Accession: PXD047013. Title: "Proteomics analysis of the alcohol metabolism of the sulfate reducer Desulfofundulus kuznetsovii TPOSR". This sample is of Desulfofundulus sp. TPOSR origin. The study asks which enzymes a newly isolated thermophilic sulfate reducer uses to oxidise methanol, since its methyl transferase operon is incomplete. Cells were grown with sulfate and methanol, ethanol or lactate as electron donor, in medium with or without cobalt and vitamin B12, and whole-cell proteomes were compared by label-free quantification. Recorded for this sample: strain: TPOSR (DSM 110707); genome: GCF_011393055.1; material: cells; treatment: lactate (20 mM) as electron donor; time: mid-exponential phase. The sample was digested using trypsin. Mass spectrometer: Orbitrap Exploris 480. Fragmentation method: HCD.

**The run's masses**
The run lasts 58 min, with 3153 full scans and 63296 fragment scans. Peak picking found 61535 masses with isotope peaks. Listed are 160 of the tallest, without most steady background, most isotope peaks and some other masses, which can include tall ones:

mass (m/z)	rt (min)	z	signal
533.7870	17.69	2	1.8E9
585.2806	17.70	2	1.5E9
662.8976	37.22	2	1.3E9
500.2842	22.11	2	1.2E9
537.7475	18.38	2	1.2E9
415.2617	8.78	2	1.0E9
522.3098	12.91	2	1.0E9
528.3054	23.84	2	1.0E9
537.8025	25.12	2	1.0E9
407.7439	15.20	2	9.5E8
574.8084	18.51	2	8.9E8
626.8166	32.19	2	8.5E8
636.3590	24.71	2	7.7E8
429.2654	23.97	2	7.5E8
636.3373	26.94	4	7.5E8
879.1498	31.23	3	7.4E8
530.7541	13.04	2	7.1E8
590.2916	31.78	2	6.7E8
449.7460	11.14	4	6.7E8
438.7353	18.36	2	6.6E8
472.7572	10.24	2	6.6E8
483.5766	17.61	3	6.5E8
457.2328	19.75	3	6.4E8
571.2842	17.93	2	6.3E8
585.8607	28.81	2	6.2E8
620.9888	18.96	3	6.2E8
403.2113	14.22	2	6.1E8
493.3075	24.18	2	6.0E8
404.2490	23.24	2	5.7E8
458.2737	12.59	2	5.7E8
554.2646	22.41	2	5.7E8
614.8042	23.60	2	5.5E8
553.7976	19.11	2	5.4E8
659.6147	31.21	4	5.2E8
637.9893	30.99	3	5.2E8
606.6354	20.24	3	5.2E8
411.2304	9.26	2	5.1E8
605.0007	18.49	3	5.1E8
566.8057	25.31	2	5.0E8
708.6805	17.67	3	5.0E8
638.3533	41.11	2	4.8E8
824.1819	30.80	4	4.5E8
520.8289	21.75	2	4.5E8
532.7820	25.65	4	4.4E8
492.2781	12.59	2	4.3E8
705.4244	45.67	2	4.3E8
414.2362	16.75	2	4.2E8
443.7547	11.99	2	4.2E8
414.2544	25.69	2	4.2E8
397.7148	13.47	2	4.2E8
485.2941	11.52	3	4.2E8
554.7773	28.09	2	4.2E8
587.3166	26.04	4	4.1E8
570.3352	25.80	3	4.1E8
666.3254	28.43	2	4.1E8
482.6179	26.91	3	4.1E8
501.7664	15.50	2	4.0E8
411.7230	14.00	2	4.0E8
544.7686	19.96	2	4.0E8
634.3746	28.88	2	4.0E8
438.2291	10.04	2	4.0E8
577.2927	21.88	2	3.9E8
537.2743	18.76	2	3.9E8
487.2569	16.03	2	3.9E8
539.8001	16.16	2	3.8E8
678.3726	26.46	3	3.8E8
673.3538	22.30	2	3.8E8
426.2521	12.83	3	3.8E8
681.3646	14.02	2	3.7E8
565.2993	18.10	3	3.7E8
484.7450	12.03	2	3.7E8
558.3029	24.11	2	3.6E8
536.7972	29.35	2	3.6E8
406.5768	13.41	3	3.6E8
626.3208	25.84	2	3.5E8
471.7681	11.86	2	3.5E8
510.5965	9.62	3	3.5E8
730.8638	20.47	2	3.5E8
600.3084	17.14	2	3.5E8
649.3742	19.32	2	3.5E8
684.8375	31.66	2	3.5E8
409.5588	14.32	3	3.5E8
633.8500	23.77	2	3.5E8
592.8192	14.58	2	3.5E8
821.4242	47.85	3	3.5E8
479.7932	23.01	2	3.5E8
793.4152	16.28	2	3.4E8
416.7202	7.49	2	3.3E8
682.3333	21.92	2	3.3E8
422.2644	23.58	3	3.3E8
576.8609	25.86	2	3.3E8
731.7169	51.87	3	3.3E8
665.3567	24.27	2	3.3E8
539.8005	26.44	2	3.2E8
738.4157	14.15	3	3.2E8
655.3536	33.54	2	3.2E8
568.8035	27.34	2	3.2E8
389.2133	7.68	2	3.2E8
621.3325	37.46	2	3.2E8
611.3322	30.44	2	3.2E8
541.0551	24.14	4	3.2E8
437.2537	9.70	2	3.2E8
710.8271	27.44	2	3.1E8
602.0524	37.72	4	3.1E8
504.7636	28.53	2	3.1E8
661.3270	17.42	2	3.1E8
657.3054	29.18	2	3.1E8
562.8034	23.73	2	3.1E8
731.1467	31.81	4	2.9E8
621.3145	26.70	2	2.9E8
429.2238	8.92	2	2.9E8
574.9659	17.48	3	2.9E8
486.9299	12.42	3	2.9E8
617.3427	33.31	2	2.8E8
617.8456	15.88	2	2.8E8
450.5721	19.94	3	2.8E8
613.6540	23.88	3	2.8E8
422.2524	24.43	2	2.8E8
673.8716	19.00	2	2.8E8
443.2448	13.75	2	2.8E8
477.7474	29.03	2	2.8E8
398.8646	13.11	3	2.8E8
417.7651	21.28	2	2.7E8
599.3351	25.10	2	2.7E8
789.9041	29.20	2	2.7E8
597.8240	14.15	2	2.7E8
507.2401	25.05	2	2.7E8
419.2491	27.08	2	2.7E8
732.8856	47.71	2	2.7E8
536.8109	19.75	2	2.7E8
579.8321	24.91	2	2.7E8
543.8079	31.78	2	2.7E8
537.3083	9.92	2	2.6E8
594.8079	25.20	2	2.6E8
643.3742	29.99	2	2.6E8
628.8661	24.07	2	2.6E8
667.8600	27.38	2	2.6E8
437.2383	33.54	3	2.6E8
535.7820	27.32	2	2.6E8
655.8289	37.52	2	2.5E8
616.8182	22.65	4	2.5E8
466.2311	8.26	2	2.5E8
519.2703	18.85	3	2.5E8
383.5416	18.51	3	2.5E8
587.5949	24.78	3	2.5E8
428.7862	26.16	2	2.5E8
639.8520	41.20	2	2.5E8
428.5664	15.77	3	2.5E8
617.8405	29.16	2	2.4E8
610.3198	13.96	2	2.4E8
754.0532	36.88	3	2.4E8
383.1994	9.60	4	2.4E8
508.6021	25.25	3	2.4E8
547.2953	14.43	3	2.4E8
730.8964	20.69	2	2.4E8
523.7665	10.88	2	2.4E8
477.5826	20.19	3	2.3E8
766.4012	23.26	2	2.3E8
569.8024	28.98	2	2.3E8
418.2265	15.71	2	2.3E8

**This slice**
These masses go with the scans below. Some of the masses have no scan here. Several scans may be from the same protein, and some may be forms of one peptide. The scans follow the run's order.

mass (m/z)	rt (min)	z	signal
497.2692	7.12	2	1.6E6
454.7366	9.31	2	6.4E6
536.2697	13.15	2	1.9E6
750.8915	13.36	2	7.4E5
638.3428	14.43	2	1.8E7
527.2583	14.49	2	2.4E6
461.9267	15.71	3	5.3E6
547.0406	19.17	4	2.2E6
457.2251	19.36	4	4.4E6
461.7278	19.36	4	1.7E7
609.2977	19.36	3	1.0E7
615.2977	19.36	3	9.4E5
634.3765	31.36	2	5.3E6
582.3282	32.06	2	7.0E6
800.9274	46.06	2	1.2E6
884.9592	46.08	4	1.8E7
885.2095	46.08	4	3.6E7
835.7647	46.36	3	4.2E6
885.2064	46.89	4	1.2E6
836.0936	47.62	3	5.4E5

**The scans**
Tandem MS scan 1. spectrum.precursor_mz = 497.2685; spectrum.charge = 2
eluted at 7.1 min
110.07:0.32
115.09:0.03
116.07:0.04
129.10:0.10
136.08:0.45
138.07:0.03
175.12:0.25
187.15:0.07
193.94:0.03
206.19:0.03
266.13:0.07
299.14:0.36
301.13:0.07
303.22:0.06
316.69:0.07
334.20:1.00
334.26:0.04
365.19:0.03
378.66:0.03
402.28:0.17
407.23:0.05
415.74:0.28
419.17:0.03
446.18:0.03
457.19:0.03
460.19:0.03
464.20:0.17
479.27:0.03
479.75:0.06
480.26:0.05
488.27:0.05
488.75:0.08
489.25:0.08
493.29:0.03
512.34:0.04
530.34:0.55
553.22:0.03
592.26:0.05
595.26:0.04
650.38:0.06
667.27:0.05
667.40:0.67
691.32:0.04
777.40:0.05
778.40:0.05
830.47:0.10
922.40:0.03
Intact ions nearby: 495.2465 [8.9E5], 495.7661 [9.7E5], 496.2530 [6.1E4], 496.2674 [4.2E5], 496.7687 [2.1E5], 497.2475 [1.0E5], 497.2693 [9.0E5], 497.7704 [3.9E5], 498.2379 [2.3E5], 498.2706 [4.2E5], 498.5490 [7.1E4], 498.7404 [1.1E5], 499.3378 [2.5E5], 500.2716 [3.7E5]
Interpretation: YYHQVKR (very high)
Assignments: 334.20: y5(2+), 667.40: y5, 530.34: y4, 136.08: immonium Y, 299.14: a2, 110.07: immonium H, 415.74: y6(2+), 175.12: y1, 464.20: b3, 402.28: y3, 830.47: y6, 489.25: parent-NH3(2+)+i, 488.75: parent-NH3(2+), 266.13: internal-HQ, 301.13: internal-YH, 303.22: y2, 650.38: y5-NH3, 407.23: y6-NH3(2+), 592.26: b4, 488.27: parent-H2O(2+), 691.32: b5, 446.18: b3-H2O, 493.29: internal-HQVK, 365.19: internal-HQV

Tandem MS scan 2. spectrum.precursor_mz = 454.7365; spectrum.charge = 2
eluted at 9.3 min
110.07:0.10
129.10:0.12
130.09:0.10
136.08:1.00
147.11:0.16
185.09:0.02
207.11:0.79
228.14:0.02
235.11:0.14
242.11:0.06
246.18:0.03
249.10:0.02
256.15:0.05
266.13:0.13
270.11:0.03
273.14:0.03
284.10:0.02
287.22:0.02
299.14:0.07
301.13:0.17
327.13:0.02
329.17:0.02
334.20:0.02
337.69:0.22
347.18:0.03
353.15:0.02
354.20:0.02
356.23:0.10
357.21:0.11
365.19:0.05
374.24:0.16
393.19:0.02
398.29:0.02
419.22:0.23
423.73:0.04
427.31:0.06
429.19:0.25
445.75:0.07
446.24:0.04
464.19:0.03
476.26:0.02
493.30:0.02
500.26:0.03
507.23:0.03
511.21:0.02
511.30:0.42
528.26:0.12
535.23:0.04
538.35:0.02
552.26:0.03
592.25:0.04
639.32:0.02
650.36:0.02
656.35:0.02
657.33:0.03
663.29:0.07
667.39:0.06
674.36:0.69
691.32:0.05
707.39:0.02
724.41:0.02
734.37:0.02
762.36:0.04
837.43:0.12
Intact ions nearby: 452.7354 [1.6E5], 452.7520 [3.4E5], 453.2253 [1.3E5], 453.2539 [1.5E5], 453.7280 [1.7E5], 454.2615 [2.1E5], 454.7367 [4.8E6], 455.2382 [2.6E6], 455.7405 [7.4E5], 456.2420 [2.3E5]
Interpretation: AYYHQVK (very high)
Assignments: 136.08: immonium Y, 207.11: a2, 674.36: y5, 511.30: y4, 429.19: internal-YHQ, 419.22: y6(2+), 337.69: y5(2+), 301.13: internal-YH, 374.24: y3, 147.11: y1, 235.11: b2, 266.13: internal-HQ, 129.10: y1-H2O, 528.26: internal-YHQV, 837.43: y6, 357.21: y3-NH3, 110.07: immonium H, 130.09: y1-NH3, 356.23: y3-H2O, 663.29: b5, 299.14: internal-YY-CO, 256.15: y4(2+), 365.19: internal-HQV, 762.36: b6, 535.23: b4, 592.25: internal-YYHQ, 246.18: y2, 464.19: internal-YYH, 273.14: internal-YH-CO, 657.33: y5-NH3, 507.23: a4, 327.13: internal-YY, 228.14: internal-QV, 734.37: a6, 329.17: y5-NH3(2+)

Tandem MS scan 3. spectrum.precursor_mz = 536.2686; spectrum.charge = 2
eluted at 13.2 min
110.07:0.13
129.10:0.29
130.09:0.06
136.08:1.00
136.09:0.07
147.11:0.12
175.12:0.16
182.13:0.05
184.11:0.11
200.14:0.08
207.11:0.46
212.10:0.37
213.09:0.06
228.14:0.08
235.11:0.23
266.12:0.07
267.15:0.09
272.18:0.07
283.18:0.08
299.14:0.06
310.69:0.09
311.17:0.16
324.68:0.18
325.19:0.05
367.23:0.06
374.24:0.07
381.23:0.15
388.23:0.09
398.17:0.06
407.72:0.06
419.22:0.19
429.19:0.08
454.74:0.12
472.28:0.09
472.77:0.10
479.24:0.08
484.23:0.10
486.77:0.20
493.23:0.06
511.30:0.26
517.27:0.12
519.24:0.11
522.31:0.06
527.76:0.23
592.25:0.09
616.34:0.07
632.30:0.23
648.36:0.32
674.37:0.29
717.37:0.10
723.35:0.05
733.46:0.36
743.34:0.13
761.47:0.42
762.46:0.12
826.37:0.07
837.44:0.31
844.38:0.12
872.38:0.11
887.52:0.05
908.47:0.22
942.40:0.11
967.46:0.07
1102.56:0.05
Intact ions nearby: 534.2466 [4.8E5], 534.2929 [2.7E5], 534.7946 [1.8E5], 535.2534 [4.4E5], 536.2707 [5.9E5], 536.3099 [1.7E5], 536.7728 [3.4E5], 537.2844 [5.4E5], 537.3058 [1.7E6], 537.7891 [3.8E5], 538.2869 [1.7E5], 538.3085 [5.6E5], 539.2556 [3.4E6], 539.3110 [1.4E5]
Compared with scan 2, the neutral mass is about 163.06 Da heavier. The peaks in common include that scan's y1, y3, y4, y5, y6 and y6(2+). Shifted by that mass: that scan's b2 to 398.17 (b3 here), b5 to 826.37 (b6 here).
Interpretation: YAYYHQVK (very high)
Assignments: 136.08: immonium Y, 207.11: a2, 837.44: y6, 674.37: y5, 129.10: y1-H2O, 511.30: y4, 527.76: parent-NH3(2+), 235.11: b2, 908.47: y7, 419.22: y6(2+), 110.07: immonium H, 147.11: y1, 454.74: y7(2+), 592.25: internal-YYHQ, 429.19: internal-YHQ, 826.37: b6, 374.24: y3, 398.17: b3, 130.09: y1-NH3

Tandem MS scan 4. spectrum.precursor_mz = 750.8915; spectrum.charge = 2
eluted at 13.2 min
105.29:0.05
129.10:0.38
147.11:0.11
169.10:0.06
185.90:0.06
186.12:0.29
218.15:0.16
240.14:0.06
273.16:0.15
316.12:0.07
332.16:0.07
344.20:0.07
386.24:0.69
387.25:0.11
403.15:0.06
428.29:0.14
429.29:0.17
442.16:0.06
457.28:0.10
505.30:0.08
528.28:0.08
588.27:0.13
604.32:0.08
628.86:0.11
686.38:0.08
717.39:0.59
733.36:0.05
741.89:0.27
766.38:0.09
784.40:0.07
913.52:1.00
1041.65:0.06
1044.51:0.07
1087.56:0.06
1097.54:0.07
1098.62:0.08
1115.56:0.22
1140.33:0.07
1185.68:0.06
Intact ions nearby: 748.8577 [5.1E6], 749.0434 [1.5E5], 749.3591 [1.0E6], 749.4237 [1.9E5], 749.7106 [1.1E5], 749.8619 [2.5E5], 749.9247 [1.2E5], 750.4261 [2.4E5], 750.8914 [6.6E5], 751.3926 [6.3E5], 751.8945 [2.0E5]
Interpretation: EDASGKPVPYAPAAK (very high)
Assignments: 913.52: y9, 386.24: y4, 717.39: y7, 129.10: y1-H2O, 186.12: internal-GK, 741.89: parent-H2O(2+), 1115.56: b11, 218.15: y2, 273.16: internal-SGK, 588.27: b6, 628.86: y13(2+), 147.11: y1, 457.28: y5, 766.38: b8-H2O, 686.38: y14(2+), 528.28: internal-PVPYA, 1098.62: y11, 1097.54: b11-H2O, 784.40: b8, 332.16: internal-PYA, 344.20: internal-ASGK, 316.12: b3, 1044.51: b10, 1185.68: y12, 442.16: b5-H2O, 1087.56: a11, 240.14: internal-APA, 403.15: b4, 169.10: internal-AP

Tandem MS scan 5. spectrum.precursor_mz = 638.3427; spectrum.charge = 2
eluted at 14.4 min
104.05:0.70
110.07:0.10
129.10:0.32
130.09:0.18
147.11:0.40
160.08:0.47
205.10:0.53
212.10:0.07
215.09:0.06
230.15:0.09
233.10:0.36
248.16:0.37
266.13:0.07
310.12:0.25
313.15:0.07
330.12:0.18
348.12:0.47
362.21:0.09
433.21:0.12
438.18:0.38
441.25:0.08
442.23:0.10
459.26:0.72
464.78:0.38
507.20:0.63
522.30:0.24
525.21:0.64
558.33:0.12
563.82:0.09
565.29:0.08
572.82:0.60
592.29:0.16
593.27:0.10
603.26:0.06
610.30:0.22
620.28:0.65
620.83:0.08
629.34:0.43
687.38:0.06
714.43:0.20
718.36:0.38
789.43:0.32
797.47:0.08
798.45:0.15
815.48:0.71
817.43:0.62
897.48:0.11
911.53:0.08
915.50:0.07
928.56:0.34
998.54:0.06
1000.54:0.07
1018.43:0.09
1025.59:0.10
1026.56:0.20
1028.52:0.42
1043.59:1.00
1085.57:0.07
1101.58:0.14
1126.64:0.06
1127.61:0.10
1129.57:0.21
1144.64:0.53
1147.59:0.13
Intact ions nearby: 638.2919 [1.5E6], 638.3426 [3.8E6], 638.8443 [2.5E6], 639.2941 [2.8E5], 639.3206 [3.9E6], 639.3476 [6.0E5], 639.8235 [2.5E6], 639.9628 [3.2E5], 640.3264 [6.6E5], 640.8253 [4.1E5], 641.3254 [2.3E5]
Interpretation: MTDITRVPNTK (very high)
Assignments: 1043.59: y9, 459.26: y4, 815.48: y7, 104.05: immonium M, 817.43: b7, 572.82: y10(2+), 1144.64: y10, 205.10: a2, 348.12: b3, 629.34: parent-H2O(2+), 1028.52: b9, 147.11: y1, 718.36: b6, 464.78: y8(2+), 248.16: y2, 233.10: b2, 928.56: y8, 789.43: a7, 129.10: y1-H2O, 522.30: y9(2+), 1129.57: b10, 1026.56: y9-NH3, 714.43: y6, 130.09: y1-NH3, 330.12: b3-H2O, 798.45: y7-NH3, 1101.58: a10, 558.33: y5, 1127.61: y10-NH3, 442.23: y4-NH3, 1025.59: y9-H2O, 362.21: y3, 230.15: y2-H2O, 563.82: y10-H2O(2+), 911.53: y8-NH3, 565.29: b10(2+), 797.47: y7-H2O, 441.25: y4-H2O, 313.15: internal-PNT, 212.10: internal-PN, 215.09: b2-H2O, 1126.64: y10-H2O

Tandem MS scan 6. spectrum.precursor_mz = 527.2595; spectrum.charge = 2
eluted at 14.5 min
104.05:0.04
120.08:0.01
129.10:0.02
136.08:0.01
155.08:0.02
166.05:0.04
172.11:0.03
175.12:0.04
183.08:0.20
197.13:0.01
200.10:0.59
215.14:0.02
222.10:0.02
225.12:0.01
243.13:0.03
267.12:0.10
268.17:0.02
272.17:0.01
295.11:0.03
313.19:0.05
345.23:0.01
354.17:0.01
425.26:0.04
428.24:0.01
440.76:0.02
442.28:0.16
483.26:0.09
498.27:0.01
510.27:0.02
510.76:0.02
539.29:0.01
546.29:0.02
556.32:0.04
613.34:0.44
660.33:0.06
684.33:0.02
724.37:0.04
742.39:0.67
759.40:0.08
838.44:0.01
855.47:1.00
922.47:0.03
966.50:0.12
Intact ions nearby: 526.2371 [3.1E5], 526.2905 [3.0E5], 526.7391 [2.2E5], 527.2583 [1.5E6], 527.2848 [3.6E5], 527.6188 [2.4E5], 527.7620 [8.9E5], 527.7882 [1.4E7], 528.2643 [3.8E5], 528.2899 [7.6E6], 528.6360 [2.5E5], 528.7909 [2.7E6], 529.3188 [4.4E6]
Interpretation: MYVNGNEVK (very high)
Assignments: 267.12: a2, 759.40: y7, 660.33: y6, 104.05: immonium M, 922.47: y8, 295.11: b2, 546.29: y5, 129.10: y1-H2O, 136.08: immonium Y
Probable second peptide in the scan: AQIEGNPGLR (2+), giving 175.12: y1, 200.10: b2, 313.19: b3, 345.23: y3, 442.28: y4, 556.32: y5, 613.34: y6, 742.39: y7, 855.47: y8

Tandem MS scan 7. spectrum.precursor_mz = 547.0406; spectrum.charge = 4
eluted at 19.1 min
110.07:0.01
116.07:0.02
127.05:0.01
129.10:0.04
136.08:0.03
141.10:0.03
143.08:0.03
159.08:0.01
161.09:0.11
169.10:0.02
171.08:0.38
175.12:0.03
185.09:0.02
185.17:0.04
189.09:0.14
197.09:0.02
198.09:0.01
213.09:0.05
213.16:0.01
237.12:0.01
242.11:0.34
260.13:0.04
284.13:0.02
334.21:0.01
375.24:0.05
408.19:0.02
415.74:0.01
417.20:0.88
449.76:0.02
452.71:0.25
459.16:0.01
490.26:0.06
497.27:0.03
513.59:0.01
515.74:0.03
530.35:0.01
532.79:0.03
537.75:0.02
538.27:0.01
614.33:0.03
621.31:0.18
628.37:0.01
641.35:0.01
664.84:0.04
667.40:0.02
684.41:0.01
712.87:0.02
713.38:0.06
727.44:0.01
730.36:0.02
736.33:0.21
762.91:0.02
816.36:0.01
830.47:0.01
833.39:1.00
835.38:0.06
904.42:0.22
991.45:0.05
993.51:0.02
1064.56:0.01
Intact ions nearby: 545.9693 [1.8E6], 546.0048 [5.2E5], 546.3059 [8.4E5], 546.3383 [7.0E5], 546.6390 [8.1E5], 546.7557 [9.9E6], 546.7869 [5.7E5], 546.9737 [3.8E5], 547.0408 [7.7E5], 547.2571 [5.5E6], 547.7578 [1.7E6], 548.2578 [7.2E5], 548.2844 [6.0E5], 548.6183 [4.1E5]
Against scan 1, the neutral mass is about 1191.61 Da heavier. Recurring here: that scan's y1, y4, y5, y5(2+), y6 and y6(2+).
Interpretation: VLIEGTPM[Oxidation]TYAYYHQVKR (high)
Assignments: 185.17: a2, 664.84: y10(2+), 136.08: immonium Y, 175.12: y1, 532.79: y8(2+), 614.33: y9(2+), 497.27: y7(2+), 667.40: y5, 993.51: y7, 213.16: b2, 1064.56: y8, 530.35: y4, 415.74: y6(2+), 830.47: y6, 110.07: immonium H, 334.21: y5(2+)
Probable second peptide in the scan: TSAPDMDSLR (2+), giving 189.09: b2, 260.13: b3, 375.24: y3, 490.26: y4, 621.31: y5, 736.33: y6, 833.39: y7, 904.42: y8, 991.45: y9

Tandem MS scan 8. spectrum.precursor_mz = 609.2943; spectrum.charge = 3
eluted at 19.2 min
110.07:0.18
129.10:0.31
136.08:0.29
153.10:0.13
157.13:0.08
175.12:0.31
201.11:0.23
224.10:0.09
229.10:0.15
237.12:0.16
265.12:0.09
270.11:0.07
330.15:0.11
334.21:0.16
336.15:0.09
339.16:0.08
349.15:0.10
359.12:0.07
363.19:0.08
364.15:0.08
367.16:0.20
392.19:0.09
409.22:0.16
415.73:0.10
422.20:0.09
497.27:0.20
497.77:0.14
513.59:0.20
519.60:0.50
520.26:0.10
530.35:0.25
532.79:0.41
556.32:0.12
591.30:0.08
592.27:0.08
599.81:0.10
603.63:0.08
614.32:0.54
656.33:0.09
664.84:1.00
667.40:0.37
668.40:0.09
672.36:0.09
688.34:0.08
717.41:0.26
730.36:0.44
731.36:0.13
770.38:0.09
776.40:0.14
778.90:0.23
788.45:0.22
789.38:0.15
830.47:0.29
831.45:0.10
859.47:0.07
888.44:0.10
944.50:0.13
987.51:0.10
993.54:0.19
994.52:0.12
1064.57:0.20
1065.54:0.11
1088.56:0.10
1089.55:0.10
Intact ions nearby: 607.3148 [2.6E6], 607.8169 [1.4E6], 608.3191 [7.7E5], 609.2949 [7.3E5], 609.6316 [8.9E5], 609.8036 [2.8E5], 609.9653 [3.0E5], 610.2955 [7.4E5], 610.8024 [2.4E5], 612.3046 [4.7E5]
Against scan 1, the neutral mass is about 832.34 Da heavier. Shared peaks include that scan's y1, y4, y5, y5(2+), y6 and y6(2+).
Interpretation: [Glu->pyro-Glu]-EGTPMTYAYYHQVKR (moderate)
Assignments: 664.84: y10(2+), 614.32: y9(2+), 519.60: y12(3+), 730.36: y11(2+), 532.79: y8(2+), 667.40: y5, 175.12: y1, 136.08: immonium Y, 830.47: y6, 530.35: y4, 201.11: internal-PM-CO, 778.90: y12(2+), 367.16: b4, 1064.57: y8, 497.27: y7(2+), 993.54: y7, 110.07: immonium H, 237.12: internal-TY-CO, 334.21: y5(2+), 229.10: internal-PM, 330.15: internal-TPM, 349.15: b4-H2O, 415.73: y6(2+), 265.12: internal-TY, 656.33: y10-NH3(2+), 770.38: y12-NH3(2+), 603.63: parent-NH3(3+), 270.11: b3

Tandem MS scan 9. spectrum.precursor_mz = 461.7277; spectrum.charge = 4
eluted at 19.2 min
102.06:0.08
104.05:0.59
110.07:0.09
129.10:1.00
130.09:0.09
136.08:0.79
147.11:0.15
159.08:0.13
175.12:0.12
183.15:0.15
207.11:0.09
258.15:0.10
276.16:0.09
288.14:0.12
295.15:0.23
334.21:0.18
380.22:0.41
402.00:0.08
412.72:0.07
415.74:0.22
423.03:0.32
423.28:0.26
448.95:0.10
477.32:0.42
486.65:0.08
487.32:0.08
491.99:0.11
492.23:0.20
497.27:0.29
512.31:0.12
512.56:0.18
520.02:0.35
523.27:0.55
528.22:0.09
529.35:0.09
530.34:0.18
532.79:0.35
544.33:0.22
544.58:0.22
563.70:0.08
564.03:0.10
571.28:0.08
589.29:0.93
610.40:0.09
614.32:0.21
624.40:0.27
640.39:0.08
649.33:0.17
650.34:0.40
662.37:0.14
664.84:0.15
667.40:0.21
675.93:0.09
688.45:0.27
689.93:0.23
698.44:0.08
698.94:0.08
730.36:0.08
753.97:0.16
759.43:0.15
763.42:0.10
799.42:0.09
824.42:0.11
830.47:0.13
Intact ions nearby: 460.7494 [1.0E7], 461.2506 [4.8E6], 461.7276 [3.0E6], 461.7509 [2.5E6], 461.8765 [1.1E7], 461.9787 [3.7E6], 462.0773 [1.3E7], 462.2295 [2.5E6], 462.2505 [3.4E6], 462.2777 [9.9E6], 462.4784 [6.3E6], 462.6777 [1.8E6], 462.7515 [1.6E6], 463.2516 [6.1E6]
Relative to scan 1, the neutral mass is about 850.36 Da heavier. The peaks in common include that scan's y1, y4, y5, y5(2+), y6 and y6(2+).
Interpretation: EGTPMTYAYYHQVKR (very high)
Assignments: 136.08: immonium Y, 104.05: immonium M, 532.79: y8(2+), 497.27: y7(2+), 415.74: y6(2+), 667.40: y5, 614.32: y9(2+), 334.21: y5(2+), 530.34: y4, 664.84: y10(2+), 159.08: a2, 830.47: y6, 175.12: y1, 110.07: immonium H, 102.06: a1, 730.36: y11(2+)

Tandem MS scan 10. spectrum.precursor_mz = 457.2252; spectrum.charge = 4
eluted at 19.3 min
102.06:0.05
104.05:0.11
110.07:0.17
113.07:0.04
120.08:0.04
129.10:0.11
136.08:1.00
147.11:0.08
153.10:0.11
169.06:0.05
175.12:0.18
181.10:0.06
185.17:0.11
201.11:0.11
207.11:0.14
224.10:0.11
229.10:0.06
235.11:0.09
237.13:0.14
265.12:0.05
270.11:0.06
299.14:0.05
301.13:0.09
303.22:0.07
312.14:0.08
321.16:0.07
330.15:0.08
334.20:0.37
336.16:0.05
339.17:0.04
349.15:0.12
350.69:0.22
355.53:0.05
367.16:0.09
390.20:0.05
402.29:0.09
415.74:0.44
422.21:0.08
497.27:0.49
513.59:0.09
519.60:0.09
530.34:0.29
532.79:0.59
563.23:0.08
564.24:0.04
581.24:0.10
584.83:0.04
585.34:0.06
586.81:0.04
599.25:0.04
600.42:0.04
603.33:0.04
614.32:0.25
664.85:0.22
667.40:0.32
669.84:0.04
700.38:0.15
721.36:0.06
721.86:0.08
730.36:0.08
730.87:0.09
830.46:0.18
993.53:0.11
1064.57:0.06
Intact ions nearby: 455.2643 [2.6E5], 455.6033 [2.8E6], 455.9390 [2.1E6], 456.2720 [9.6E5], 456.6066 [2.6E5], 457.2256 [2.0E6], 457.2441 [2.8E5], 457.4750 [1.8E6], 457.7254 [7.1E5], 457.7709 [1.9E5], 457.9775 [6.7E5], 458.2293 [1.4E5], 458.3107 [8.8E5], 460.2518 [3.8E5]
Compared with scan 9, this peptide measures about 18.01 Da lighter. The peaks in common include scan 9's y5(2+), y6, y6(2+), y7(2+), y8(2+), y9(2+), y10(2+) and y11(2+).
Interpretation: [Glu->pyro-Glu]-EGTPMTYAYYHQVKR (moderate)
Assignments: 136.08: immonium Y, 532.79: y8(2+), 497.27: y7(2+), 415.74: y6(2+), 334.20: y5(2+), 667.40: y5, 530.34: y4, 614.32: y9(2+), 664.85: y10(2+), 830.46: y6, 175.12: y1, 110.07: immonium H, 237.13: internal-TY-CO, 207.11: internal-YA-CO, 349.15: b4-H2O, 993.53: y7, 201.11: internal-PM-CO, 104.05: immonium M, 581.24: b6-H2O, 402.29: y3, 301.13: internal-YH, 235.11: internal-YA, 730.87: y11(2+)+i, 519.60: y12(3+), 367.16: b4, 730.36: y11(2+), 312.14: internal-TPM-H2O, 721.86: y11-NH3(2+), 330.15: internal-TPM, 303.22: y2, 229.10: internal-PM, 1064.57: y8, 270.11: b3, 721.36: y11-H2O(2+), 336.16: internal-TYA, 265.12: internal-TY, 169.06: b2, 355.53: y8(3+), 102.06: immonium E, 339.17: a4, 599.25: b6

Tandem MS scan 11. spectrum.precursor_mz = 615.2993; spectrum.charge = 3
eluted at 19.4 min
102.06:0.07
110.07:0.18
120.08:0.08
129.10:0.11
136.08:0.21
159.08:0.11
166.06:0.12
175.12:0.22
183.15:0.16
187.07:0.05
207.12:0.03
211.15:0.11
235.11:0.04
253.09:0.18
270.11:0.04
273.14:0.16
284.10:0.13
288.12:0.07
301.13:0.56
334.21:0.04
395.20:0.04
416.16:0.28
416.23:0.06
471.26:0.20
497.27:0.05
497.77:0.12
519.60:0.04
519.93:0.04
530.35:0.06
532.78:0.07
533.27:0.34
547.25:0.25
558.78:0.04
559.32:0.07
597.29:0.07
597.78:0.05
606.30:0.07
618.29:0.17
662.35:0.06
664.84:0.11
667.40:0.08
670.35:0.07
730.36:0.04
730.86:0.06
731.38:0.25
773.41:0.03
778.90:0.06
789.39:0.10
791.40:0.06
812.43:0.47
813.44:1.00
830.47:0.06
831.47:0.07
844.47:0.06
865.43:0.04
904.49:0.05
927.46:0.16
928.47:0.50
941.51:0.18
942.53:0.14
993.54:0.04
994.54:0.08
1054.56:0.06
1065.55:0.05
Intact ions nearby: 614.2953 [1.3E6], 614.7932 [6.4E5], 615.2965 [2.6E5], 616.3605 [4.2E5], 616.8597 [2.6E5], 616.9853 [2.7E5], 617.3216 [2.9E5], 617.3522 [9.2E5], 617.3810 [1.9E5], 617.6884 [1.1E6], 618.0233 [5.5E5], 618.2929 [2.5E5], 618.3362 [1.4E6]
The same neutral mass as scan 9, at another charge and at about the same time. Recurring here: that scan's y4, y5, y5(2+), y6, y7(2+), y8(2+), y10(2+) and y11(2+).
Interpretation: EGTPMTYAYYHQVKR (very high)
Assignments: 813.44: y6-NH3, 175.12: y1, 136.08: immonium Y, 110.07: immonium H, 159.08: a2, 664.84: y10(2+), 667.40: y5, 102.06: a1, 288.12: b3, 532.78: y8(2+), 730.86: y11(2+)+i, 778.90: y12(2+), 830.47: y6, 530.35: y4, 497.27: y7(2+), 187.07: b2, 270.11: b3-H2O, 519.93: y12(3+)+i, 730.36: y11(2+), 519.60: y12(3+), 993.54: y7, 334.21: y5(2+)

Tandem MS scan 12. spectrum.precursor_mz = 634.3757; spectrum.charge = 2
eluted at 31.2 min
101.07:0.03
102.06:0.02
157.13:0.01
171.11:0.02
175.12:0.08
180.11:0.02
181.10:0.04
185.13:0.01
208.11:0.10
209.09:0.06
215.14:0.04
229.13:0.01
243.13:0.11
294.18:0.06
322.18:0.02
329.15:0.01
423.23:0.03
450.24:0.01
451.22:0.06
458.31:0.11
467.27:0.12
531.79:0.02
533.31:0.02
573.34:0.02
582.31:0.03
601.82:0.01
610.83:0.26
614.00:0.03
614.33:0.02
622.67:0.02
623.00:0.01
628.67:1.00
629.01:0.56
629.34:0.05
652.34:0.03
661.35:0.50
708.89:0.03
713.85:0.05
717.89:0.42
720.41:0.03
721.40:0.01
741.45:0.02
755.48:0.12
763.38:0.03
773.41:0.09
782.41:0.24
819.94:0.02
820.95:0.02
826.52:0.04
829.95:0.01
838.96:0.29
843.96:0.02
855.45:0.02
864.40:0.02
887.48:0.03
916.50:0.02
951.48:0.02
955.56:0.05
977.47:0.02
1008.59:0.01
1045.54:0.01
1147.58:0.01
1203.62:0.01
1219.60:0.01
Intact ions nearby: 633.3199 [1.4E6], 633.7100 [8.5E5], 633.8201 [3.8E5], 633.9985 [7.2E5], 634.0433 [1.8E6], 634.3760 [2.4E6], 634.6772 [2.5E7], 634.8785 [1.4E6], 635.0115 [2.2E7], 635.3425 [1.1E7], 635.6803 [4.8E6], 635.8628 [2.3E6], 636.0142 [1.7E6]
Interpretation: LAQEAPLSLIGR (moderate)
Assignments: 755.48: y7, 458.31: y4, 175.12: y1, 955.56: y9, 826.52: y8, 101.07: immonium Q, 102.06: immonium E, 533.31: y10-H2O(2+), 157.13: a2, 185.13: b2

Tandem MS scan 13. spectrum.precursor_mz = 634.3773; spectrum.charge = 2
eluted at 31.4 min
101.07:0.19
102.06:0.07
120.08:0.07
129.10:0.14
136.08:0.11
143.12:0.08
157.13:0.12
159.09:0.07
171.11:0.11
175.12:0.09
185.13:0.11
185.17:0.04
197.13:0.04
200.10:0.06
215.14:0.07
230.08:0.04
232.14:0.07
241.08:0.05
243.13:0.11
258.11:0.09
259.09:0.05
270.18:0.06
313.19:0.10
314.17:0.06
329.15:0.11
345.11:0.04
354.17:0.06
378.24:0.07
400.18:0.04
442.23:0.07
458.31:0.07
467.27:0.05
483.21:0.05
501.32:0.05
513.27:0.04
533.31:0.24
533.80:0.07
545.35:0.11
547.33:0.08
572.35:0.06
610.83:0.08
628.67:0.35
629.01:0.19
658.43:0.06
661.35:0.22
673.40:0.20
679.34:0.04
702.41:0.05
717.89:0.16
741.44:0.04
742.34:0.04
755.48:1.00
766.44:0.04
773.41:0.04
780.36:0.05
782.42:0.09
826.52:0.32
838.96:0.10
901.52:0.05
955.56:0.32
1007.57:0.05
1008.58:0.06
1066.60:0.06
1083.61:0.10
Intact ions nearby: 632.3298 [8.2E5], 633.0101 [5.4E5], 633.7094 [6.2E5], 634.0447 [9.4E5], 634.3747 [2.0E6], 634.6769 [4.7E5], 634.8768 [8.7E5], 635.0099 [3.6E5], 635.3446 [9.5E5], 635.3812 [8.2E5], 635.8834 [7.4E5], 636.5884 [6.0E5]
Interpretation: LAQEAPLSLIGR (very high)
Assignments: 755.48: y7, 826.52: y8, 955.56: y9, 533.31: y10-H2O(2+), 101.07: immonium Q, 157.13: a2, 329.15: internal-AQE, 545.35: y5, 185.13: b2, 171.11: internal-IG, 313.19: b3, 258.11: internal-QE, 175.12: y1, 143.12: internal-IG-CO, 102.06: immonium E, 533.80: y10-NH3(2+), 232.14: y2, 378.24: y7(2+), 442.23: b4, 458.31: y4, 658.43: y6, 200.10: internal-AQ, 1066.60: y10-NH3, 513.27: b5, 400.18: internal-AQEA

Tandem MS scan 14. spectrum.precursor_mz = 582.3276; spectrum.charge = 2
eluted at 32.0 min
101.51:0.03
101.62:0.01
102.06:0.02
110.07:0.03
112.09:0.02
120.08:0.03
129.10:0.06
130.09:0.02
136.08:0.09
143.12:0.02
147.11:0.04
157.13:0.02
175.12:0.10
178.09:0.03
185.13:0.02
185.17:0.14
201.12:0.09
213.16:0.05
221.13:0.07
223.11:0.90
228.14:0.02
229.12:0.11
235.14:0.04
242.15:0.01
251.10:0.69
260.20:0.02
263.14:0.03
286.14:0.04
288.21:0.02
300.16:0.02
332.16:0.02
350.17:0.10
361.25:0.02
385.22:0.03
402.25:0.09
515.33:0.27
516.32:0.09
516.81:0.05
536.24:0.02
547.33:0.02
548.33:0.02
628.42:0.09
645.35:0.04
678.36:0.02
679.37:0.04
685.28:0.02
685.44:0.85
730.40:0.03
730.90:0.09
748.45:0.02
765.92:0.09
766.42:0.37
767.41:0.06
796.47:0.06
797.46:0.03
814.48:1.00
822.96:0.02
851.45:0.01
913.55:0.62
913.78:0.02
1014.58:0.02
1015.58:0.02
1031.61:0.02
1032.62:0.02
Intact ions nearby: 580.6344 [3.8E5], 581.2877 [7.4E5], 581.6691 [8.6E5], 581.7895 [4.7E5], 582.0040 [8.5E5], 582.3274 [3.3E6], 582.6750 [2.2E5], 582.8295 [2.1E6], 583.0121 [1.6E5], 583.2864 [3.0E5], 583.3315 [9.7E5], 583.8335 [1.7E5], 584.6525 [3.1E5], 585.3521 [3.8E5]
Interpretation: SYVEGIINLR (very high)
Assignments: 814.48: y7, 223.11: a2, 685.44: y6, 251.10: b2, 913.55: y8, 515.33: y4, 229.12: internal-VE, 175.12: y1, 350.17: b3, 628.42: y5, 402.25: y3, 201.12: internal-VE-CO, 136.08: immonium Y, 796.47: y7-H2O, 235.14: internal-YV-CO, 286.14: internal-VEG, 385.22: y3-NH3, 263.14: internal-YV, 102.06: immonium E, 288.21: y2, 536.24: b5, 332.16: b3-H2O, 228.14: internal-IN, 300.16: internal-EGI, 112.09: immonium R-NH3

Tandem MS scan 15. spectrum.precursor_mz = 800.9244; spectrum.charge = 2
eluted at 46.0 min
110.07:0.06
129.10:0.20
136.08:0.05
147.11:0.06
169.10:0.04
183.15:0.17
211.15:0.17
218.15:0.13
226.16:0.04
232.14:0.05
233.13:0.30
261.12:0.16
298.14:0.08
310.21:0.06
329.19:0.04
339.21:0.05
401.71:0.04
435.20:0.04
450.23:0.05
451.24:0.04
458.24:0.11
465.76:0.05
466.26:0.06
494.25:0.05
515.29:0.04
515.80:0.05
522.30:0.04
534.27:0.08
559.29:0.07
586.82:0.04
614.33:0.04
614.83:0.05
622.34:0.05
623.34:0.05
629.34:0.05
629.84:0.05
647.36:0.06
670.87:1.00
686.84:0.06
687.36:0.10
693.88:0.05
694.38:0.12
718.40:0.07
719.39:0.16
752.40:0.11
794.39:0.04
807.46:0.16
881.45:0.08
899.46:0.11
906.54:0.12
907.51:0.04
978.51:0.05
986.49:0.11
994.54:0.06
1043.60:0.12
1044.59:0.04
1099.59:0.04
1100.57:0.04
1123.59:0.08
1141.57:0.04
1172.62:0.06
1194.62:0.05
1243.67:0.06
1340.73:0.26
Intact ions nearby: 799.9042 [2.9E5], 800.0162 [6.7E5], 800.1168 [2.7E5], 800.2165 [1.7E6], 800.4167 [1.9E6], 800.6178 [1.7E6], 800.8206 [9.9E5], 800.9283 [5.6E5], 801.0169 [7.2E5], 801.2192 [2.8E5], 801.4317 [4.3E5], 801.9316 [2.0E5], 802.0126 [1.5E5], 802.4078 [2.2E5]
Interpretation: PYPAEHVLAYLEAK (very high)
Assignments: 670.87: y12(2+), 233.13: a2, 1340.73: y12, 129.10: y1-H2O, 261.12: b2, 807.46: y7, 218.15: y2, 1043.60: y9, 906.54: y8, 694.38: y6, 752.40: y13(2+), 298.14: internal-PAE, 534.27: internal-PAEHV, 147.11: y1, 647.36: internal-PAEHVL, 110.07: immonium H, 1243.67: y11, 978.51: b9, 136.08: immonium Y, 623.34: y5, 622.34: y11(2+), 1141.57: b10, 435.20: internal-PAEH, 169.10: internal-PA, 586.82: y10(2+), 329.19: y3-H2O, 794.39: b7, 522.30: y9(2+)

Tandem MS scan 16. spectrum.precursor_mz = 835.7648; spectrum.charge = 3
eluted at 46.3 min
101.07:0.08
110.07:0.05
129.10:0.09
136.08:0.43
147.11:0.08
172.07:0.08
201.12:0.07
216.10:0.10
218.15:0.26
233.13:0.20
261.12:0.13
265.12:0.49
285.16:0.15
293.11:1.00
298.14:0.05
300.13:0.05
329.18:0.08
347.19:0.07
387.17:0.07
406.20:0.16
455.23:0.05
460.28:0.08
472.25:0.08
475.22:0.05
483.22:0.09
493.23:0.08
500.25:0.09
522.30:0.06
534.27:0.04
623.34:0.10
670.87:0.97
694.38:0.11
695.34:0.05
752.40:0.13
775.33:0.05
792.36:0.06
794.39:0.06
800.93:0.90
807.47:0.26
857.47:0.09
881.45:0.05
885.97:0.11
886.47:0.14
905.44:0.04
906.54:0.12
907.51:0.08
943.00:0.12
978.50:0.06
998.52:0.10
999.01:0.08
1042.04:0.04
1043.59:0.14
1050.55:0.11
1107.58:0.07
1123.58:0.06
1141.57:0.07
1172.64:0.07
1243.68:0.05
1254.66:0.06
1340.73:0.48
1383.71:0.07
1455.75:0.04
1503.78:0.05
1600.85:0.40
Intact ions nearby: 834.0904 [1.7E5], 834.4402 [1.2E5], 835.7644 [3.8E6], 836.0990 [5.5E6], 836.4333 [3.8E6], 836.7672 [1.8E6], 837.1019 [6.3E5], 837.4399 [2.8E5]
Compared with scan 15, the neutral mass is about 904.44 Da heavier. Recurring here: scan 15's y6, y7, y9, y9(2+), y11, y12, y12(2+) and y13(2+).
Interpretation: YELSQNGLPYPAEHVLAYLEAK (very high)
Assignments: 293.11: b2, 670.87: y12(2+), 800.93: y14(2+), 265.12: a2, 1340.73: y12, 136.08: immonium Y, 1600.85: y14, 807.47: y7, 218.15: y2, 233.13: internal-PY-CO, 406.20: b3, 285.16: internal-NGL, 1043.59: y9, 886.47: y16(2+)+i, 752.40: y13(2+), 261.12: internal-PY, 943.00: y17(2+), 1050.55: y19(2+), 885.97: y16(2+), 694.38: y6, 216.10: internal-SQ, 623.34: y5, 998.52: y18-NH3(2+), 857.47: y15(2+), 129.10: y1-H2O, 329.18: y3-H2O, 460.28: y4, 101.07: immonium Q, 147.11: y1, 493.23: b4, 172.07: internal-NG, 347.19: y3, 1172.64: y10, 387.17: internal-SQNG, 201.12: y2-NH3, 792.36: b7, 522.30: y9(2+), 775.33: b7-NH3, 300.13: internal-QNG, 298.14: internal-PAE, 1503.78: y13, 1243.68: y11, 475.22: b4-H2O, 110.07: immonium H, 905.44: b8, 534.27: internal-PAEHV, 1042.04: y19-NH3(2+)

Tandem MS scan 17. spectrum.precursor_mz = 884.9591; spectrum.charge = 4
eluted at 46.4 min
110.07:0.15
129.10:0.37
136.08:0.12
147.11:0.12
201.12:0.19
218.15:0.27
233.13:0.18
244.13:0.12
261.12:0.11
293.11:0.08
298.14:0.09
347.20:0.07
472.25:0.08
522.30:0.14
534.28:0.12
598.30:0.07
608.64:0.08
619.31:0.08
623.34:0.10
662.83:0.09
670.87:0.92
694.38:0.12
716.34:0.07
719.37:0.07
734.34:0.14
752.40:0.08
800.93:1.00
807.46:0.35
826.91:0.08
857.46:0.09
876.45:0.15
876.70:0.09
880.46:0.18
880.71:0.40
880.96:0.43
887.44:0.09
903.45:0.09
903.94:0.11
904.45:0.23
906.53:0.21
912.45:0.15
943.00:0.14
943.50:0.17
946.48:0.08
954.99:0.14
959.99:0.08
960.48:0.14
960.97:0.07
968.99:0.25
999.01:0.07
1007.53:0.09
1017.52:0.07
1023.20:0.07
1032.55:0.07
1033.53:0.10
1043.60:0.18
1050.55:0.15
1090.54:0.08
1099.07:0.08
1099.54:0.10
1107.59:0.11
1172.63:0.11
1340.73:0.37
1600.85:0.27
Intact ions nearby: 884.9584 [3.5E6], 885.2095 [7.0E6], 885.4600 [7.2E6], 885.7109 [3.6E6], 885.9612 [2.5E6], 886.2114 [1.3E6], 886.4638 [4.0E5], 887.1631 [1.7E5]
Compared with scan 16, the neutral mass is about 1031.53 Da heavier. The peaks in common include scan 16's y12, y12(2+), y13(2+), y14, y14(2+), y15(2+), y17(2+) and y19(2+).
Interpretation: EVDKFN[Deamidated]GLKYELSQNGLPYPAEHVLAYLEAK (very high)
Assignments: 800.93: y14(2+), 670.87: y12(2+), 880.96: parent-NH3(4+)+i, 880.71: parent-NH3(4+), 1340.73: y12, 129.10: y1-H2O, 807.46: y7, 1600.85: y14, 218.15: y2, 968.99: b17(2+), 904.45: b8, 906.53: y8, 201.12: a2, 233.13: internal-PY-CO, 1043.60: y9, 880.46: parent-H2O(4+), 943.50: y17(2+)+i, 110.07: immonium H, 876.45: a8, 912.45: b16(2+), 1050.55: y19(2+), 522.30: y9(2+), 960.48: b17-NH3(2+), 734.34: b6, 943.00: y17(2+), 147.11: y1, 534.28: y14(3+), 136.08: immonium Y, 694.38: y6, 244.13: internal-DK, 261.12: internal-PY, 903.94: b16-NH3(2+), 1172.63: y10, 623.34: y5, 298.14: internal-PAE, 903.45: b16-H2O(2+), 662.83: b11(2+), 857.46: y15(2+), 752.40: y13(2+), 826.91: b14(2+), 619.31: b5, 608.64: b16(3+), 293.11: internal-YE, 1090.54: b19-NH3(2+), 959.99: b17-H2O(2+), 719.37: b12(2+), 598.30: b10(2+), 716.34: b6-H2O, 1032.55: b9, 347.20: y3, 1017.52: b18(2+)

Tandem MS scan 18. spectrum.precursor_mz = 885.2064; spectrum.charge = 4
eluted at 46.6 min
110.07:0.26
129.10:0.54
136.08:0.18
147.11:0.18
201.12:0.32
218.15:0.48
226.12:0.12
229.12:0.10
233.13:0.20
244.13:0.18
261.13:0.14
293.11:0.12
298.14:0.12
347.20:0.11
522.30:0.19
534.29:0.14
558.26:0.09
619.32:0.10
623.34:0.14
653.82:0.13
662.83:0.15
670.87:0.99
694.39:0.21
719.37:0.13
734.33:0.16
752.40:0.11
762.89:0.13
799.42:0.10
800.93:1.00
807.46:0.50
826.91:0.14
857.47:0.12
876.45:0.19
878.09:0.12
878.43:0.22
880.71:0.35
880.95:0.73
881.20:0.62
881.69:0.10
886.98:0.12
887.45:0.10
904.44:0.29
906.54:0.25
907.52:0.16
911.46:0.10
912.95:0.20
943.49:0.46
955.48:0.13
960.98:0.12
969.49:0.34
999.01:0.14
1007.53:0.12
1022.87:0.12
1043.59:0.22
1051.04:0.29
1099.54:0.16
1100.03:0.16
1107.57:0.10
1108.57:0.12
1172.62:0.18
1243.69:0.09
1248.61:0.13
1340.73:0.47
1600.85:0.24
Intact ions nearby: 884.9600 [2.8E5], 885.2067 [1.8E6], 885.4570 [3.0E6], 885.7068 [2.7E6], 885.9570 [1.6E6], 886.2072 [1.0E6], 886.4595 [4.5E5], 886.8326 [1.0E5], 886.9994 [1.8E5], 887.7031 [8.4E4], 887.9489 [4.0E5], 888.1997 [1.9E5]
Interpretation: EVDKFN[Deamidated]GLKYELSQNGLPYPAEHVLAYLEAK at M+1 (high)
Assignments: 800.93: y14(2+), 670.87: y12(2+), 880.95: parent-NH3(4+)+i, 881.20: parent-NH3(4+)+2i, 129.10: y1-H2O, 807.46: y7, 218.15: y2, 1340.73: y12, 880.71: parent-NH3(4+), 201.12: a2, 904.44: b8, 110.07: immonium H, 906.54: y8, 1600.85: y14, 1043.59: y9, 694.39: y6, 233.13: internal-PY-CO, 876.45: a8, 522.30: y9(2+), 1172.62: y10, 136.08: immonium Y, 244.13: internal-DK, 147.11: y1, 734.33: b6, 662.83: b11(2+), 623.34: y5, 261.13: internal-PY, 826.91: b14(2+), 534.29: y14(3+), 653.82: b11-H2O(2+), 762.89: b13(2+), 719.37: b12(2+), 293.11: internal-YE, 857.47: y15(2+), 298.14: internal-PAE, 347.20: y3, 752.40: y13(2+), 619.32: b5, 229.12: b2, 1243.69: y11, 558.26: internal-PYPAE

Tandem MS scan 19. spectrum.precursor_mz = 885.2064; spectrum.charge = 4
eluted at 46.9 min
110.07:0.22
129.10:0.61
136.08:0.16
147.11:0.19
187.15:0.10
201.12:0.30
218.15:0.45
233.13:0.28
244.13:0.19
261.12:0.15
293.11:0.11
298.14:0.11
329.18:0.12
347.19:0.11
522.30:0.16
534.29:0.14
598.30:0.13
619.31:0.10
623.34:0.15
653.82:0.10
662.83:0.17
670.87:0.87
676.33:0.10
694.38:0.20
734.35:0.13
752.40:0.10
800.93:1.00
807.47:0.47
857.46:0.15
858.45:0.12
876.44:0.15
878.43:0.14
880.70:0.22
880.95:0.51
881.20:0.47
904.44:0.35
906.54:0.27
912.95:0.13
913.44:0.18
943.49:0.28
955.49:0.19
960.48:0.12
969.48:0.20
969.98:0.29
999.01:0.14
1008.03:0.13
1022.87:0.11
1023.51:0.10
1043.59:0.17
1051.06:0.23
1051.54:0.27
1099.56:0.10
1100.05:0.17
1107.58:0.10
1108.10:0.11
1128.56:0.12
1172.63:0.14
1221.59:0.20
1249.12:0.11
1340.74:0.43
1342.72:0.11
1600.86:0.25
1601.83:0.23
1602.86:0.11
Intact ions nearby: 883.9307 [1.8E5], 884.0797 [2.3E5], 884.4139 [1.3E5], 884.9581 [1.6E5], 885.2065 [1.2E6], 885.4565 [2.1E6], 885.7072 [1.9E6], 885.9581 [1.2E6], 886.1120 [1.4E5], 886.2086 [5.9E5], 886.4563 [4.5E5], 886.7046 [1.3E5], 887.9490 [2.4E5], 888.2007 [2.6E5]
Interpretation: EVDKFN[Deamidated]GLKYELSQNGLPYPAEHVLAYLEAK at M+1 (moderate); alternatively EVDKFNGLKYELSQN[Deamidated]GLPYPAEHVLAYLEAK at M+1 (very low)
Assignments, assuming the first: 800.93: y14(2+), 670.87: y12(2+), 129.10: y1-H2O, 880.95: parent-NH3(4+)+i, 807.47: y7, 881.20: parent-NH3(4+)+2i, 218.15: y2, 1340.74: y12, 904.44: b8, 201.12: a2, 233.13: internal-PY-CO, 906.54: y8, 1600.86: y14, 110.07: immonium H, 880.70: parent-NH3(4+), 694.38: y6, 147.11: y1, 244.13: internal-DK, 1043.59: y9, 662.83: b11(2+), 136.08: immonium Y, 522.30: y9(2+), 623.34: y5, 857.46: y15(2+), 261.12: internal-PY, 1172.63: y10, 534.29: y14(3+), 734.35: b6, 598.30: b10(2+), 960.48: b17-NH3(2+), 329.18: y3-H2O, 347.19: y3, 298.14: internal-PAE, 293.11: internal-YE, 752.40: y13(2+), 619.31: b5, 653.82: b11-H2O(2+)

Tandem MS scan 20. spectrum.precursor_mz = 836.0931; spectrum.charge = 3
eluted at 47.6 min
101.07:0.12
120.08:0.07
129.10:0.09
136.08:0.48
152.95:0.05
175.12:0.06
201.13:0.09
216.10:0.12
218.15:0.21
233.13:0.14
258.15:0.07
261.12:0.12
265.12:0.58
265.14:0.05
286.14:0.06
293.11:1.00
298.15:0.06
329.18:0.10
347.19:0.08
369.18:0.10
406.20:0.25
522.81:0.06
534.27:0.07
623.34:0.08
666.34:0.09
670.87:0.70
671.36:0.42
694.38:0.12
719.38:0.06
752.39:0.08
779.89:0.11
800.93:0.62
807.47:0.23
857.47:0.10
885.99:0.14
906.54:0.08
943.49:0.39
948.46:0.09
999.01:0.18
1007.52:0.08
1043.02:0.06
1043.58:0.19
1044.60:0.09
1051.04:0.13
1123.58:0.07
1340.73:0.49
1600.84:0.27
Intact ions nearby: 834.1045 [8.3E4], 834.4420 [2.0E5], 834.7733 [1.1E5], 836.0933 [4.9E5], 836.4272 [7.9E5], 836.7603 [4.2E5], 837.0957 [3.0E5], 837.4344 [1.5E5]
Compared with scan 16, this peptide measures about 0.98 Da heavier. Shared peaks include that scan's y9, y12, y12(2+), y13(2+), y14, y14(2+), y15(2+) and y16(2+). Shifted by that mass, divided by the ion's charge: scan 16's y17(2+) to 943.49, y19(2+) to 1051.04.
Interpretation: YELSQN[Deamidated]GLPYPAEHVLAYLEAK (very high)
Assignments: 293.11: b2, 670.87: y12(2+), 800.93: y14(2+), 265.12: a2, 1340.73: y12, 136.08: immonium Y, 943.49: y17(2+), 1600.84: y14, 406.20: b3, 807.47: y7, 218.15: y2, 1043.58: y9, 999.01: y18-NH3(2+), 233.13: internal-PY-CO, 885.99: y16(2+), 1051.04: y19(2+), 694.38: y6, 216.10: internal-SQ, 101.07: immonium Q, 261.12: internal-PY, 857.47: y15(2+), 329.18: y3-H2O, 201.13: y2-NH3, 129.10: y1-H2O, 906.54: y8, 623.34: y5, 347.19: y3, 1007.52: y18(2+), 752.39: y13(2+), 534.27: internal-PAEHV, 286.14: internal-N[Deamidated]GL

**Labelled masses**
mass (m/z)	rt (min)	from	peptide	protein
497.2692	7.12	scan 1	YYHQVKR	NADH-FMN oxidoreductase RutF, flavin reductase (DIM6/NTAB) family (A0A1M6G5Z1)
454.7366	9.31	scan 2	AYYHQVK	NADH-FMN oxidoreductase RutF, flavin reductase (DIM6/NTAB) family (A0A1M6G5Z1)
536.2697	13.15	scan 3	YAYYHQVK	NADH-FMN oxidoreductase RutF, flavin reductase (DIM6/NTAB) family (A0A1M6G5Z1)
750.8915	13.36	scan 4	EDASGKPVPYAPAAK	Rhodanese-related sulfurtransferase (A0A1M6AJZ1)
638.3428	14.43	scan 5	MTDITRVPNTK	Chemotaxis protein CheW (A0A1M6BNE9)
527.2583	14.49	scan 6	MYVNGNEVK	Rhodanese-related sulfurtransferase (A0A1M6AJZ1)
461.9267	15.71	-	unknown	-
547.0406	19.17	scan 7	VLIEGTPM[Oxidation]TYAYYHQVKR	NADH-FMN oxidoreductase RutF, flavin reductase (DIM6/NTAB) family (A0A1M6G5Z1)
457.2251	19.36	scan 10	[Glu->pyro-Glu]-EGTPMTYAYYHQVKR (uncertain)	NADH-FMN oxidoreductase RutF, flavin reductase (DIM6/NTAB) family (A0A1M6G5Z1), if the peptide is right
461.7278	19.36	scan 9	EGTPMTYAYYHQVKR	NADH-FMN oxidoreductase RutF, flavin reductase (DIM6/NTAB) family (A0A1M6G5Z1)
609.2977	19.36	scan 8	[Glu->pyro-Glu]-EGTPMTYAYYHQVKR (uncertain)	NADH-FMN oxidoreductase RutF, flavin reductase (DIM6/NTAB) family (A0A1M6G5Z1), if the peptide is right
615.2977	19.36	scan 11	EGTPMTYAYYHQVKR	NADH-FMN oxidoreductase RutF, flavin reductase (DIM6/NTAB) family (A0A1M6G5Z1)
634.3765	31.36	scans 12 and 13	LAQEAPLSLIGR	NADH-FMN oxidoreductase RutF, flavin reductase (DIM6/NTAB) family (A0A1M6G5Z1)
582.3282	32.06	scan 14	SYVEGIINLR	Chemotaxis protein CheW (A0A1M6BNE9)
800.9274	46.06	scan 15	PYPAEHVLAYLEAK	NADH-FMN oxidoreductase RutF, flavin reductase (DIM6/NTAB) family (A0A1M6G5Z1)
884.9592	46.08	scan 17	EVDKFN[Deamidated]GLKYELSQNGLPYPAEHVLAYLEAK	NADH-FMN oxidoreductase RutF, flavin reductase (DIM6/NTAB) family (A0A1M6G5Z1)
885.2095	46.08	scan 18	EVDKFN[Deamidated]GLKYELSQNGLPYPAEHVLAYLEAK at M+1	NADH-FMN oxidoreductase RutF, flavin reductase (DIM6/NTAB) family (A0A1M6G5Z1)
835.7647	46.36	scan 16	YELSQNGLPYPAEHVLAYLEAK	NADH-FMN oxidoreductase RutF, flavin reductase (DIM6/NTAB) family (A0A1M6G5Z1)
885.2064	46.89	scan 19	EVDKFN[Deamidated]GLKYELSQNGLPYPAEHVLAYLEAK at M+1 (uncertain)	NADH-FMN oxidoreductase RutF, flavin reductase (DIM6/NTAB) family (A0A1M6G5Z1)
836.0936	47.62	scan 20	YELSQN[Deamidated]GLPYPAEHVLAYLEAK	NADH-FMN oxidoreductase RutF, flavin reductase (DIM6/NTAB) family (A0A1M6G5Z1)

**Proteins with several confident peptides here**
- Scans 1, 2, 3, 7, 9, 11, 13, 15, 16, 17, 18, 19 and 20: 9 peptides of NADH-FMN oxidoreductase RutF, flavin reductase (DIM6/NTAB) family (SAMN02745219_01641, A0A1M6G5Z1, Desulfofundulus thermosubterraneus). These scans cover residues 67-78, 86-116 and 138-155 of its 228 residues. Scans 8, 10 and 12 may belong here too.
- Scans 4 and 6: 2 peptides of Rhodanese-related sulfurtransferase (SAMN02745219_00175, A0A1M6AJZ1, Desulfofundulus thermosubterraneus). These scans cover residues 30-38 and 240-254 of its 254 residues.
- Scans 5 and 14: 2 peptides of Chemotaxis protein CheW (SAMN02745219_00455, A0A1M6BNE9, Desulfofundulus thermosubterraneus). These scans cover residues 30-50 of its 137 residues.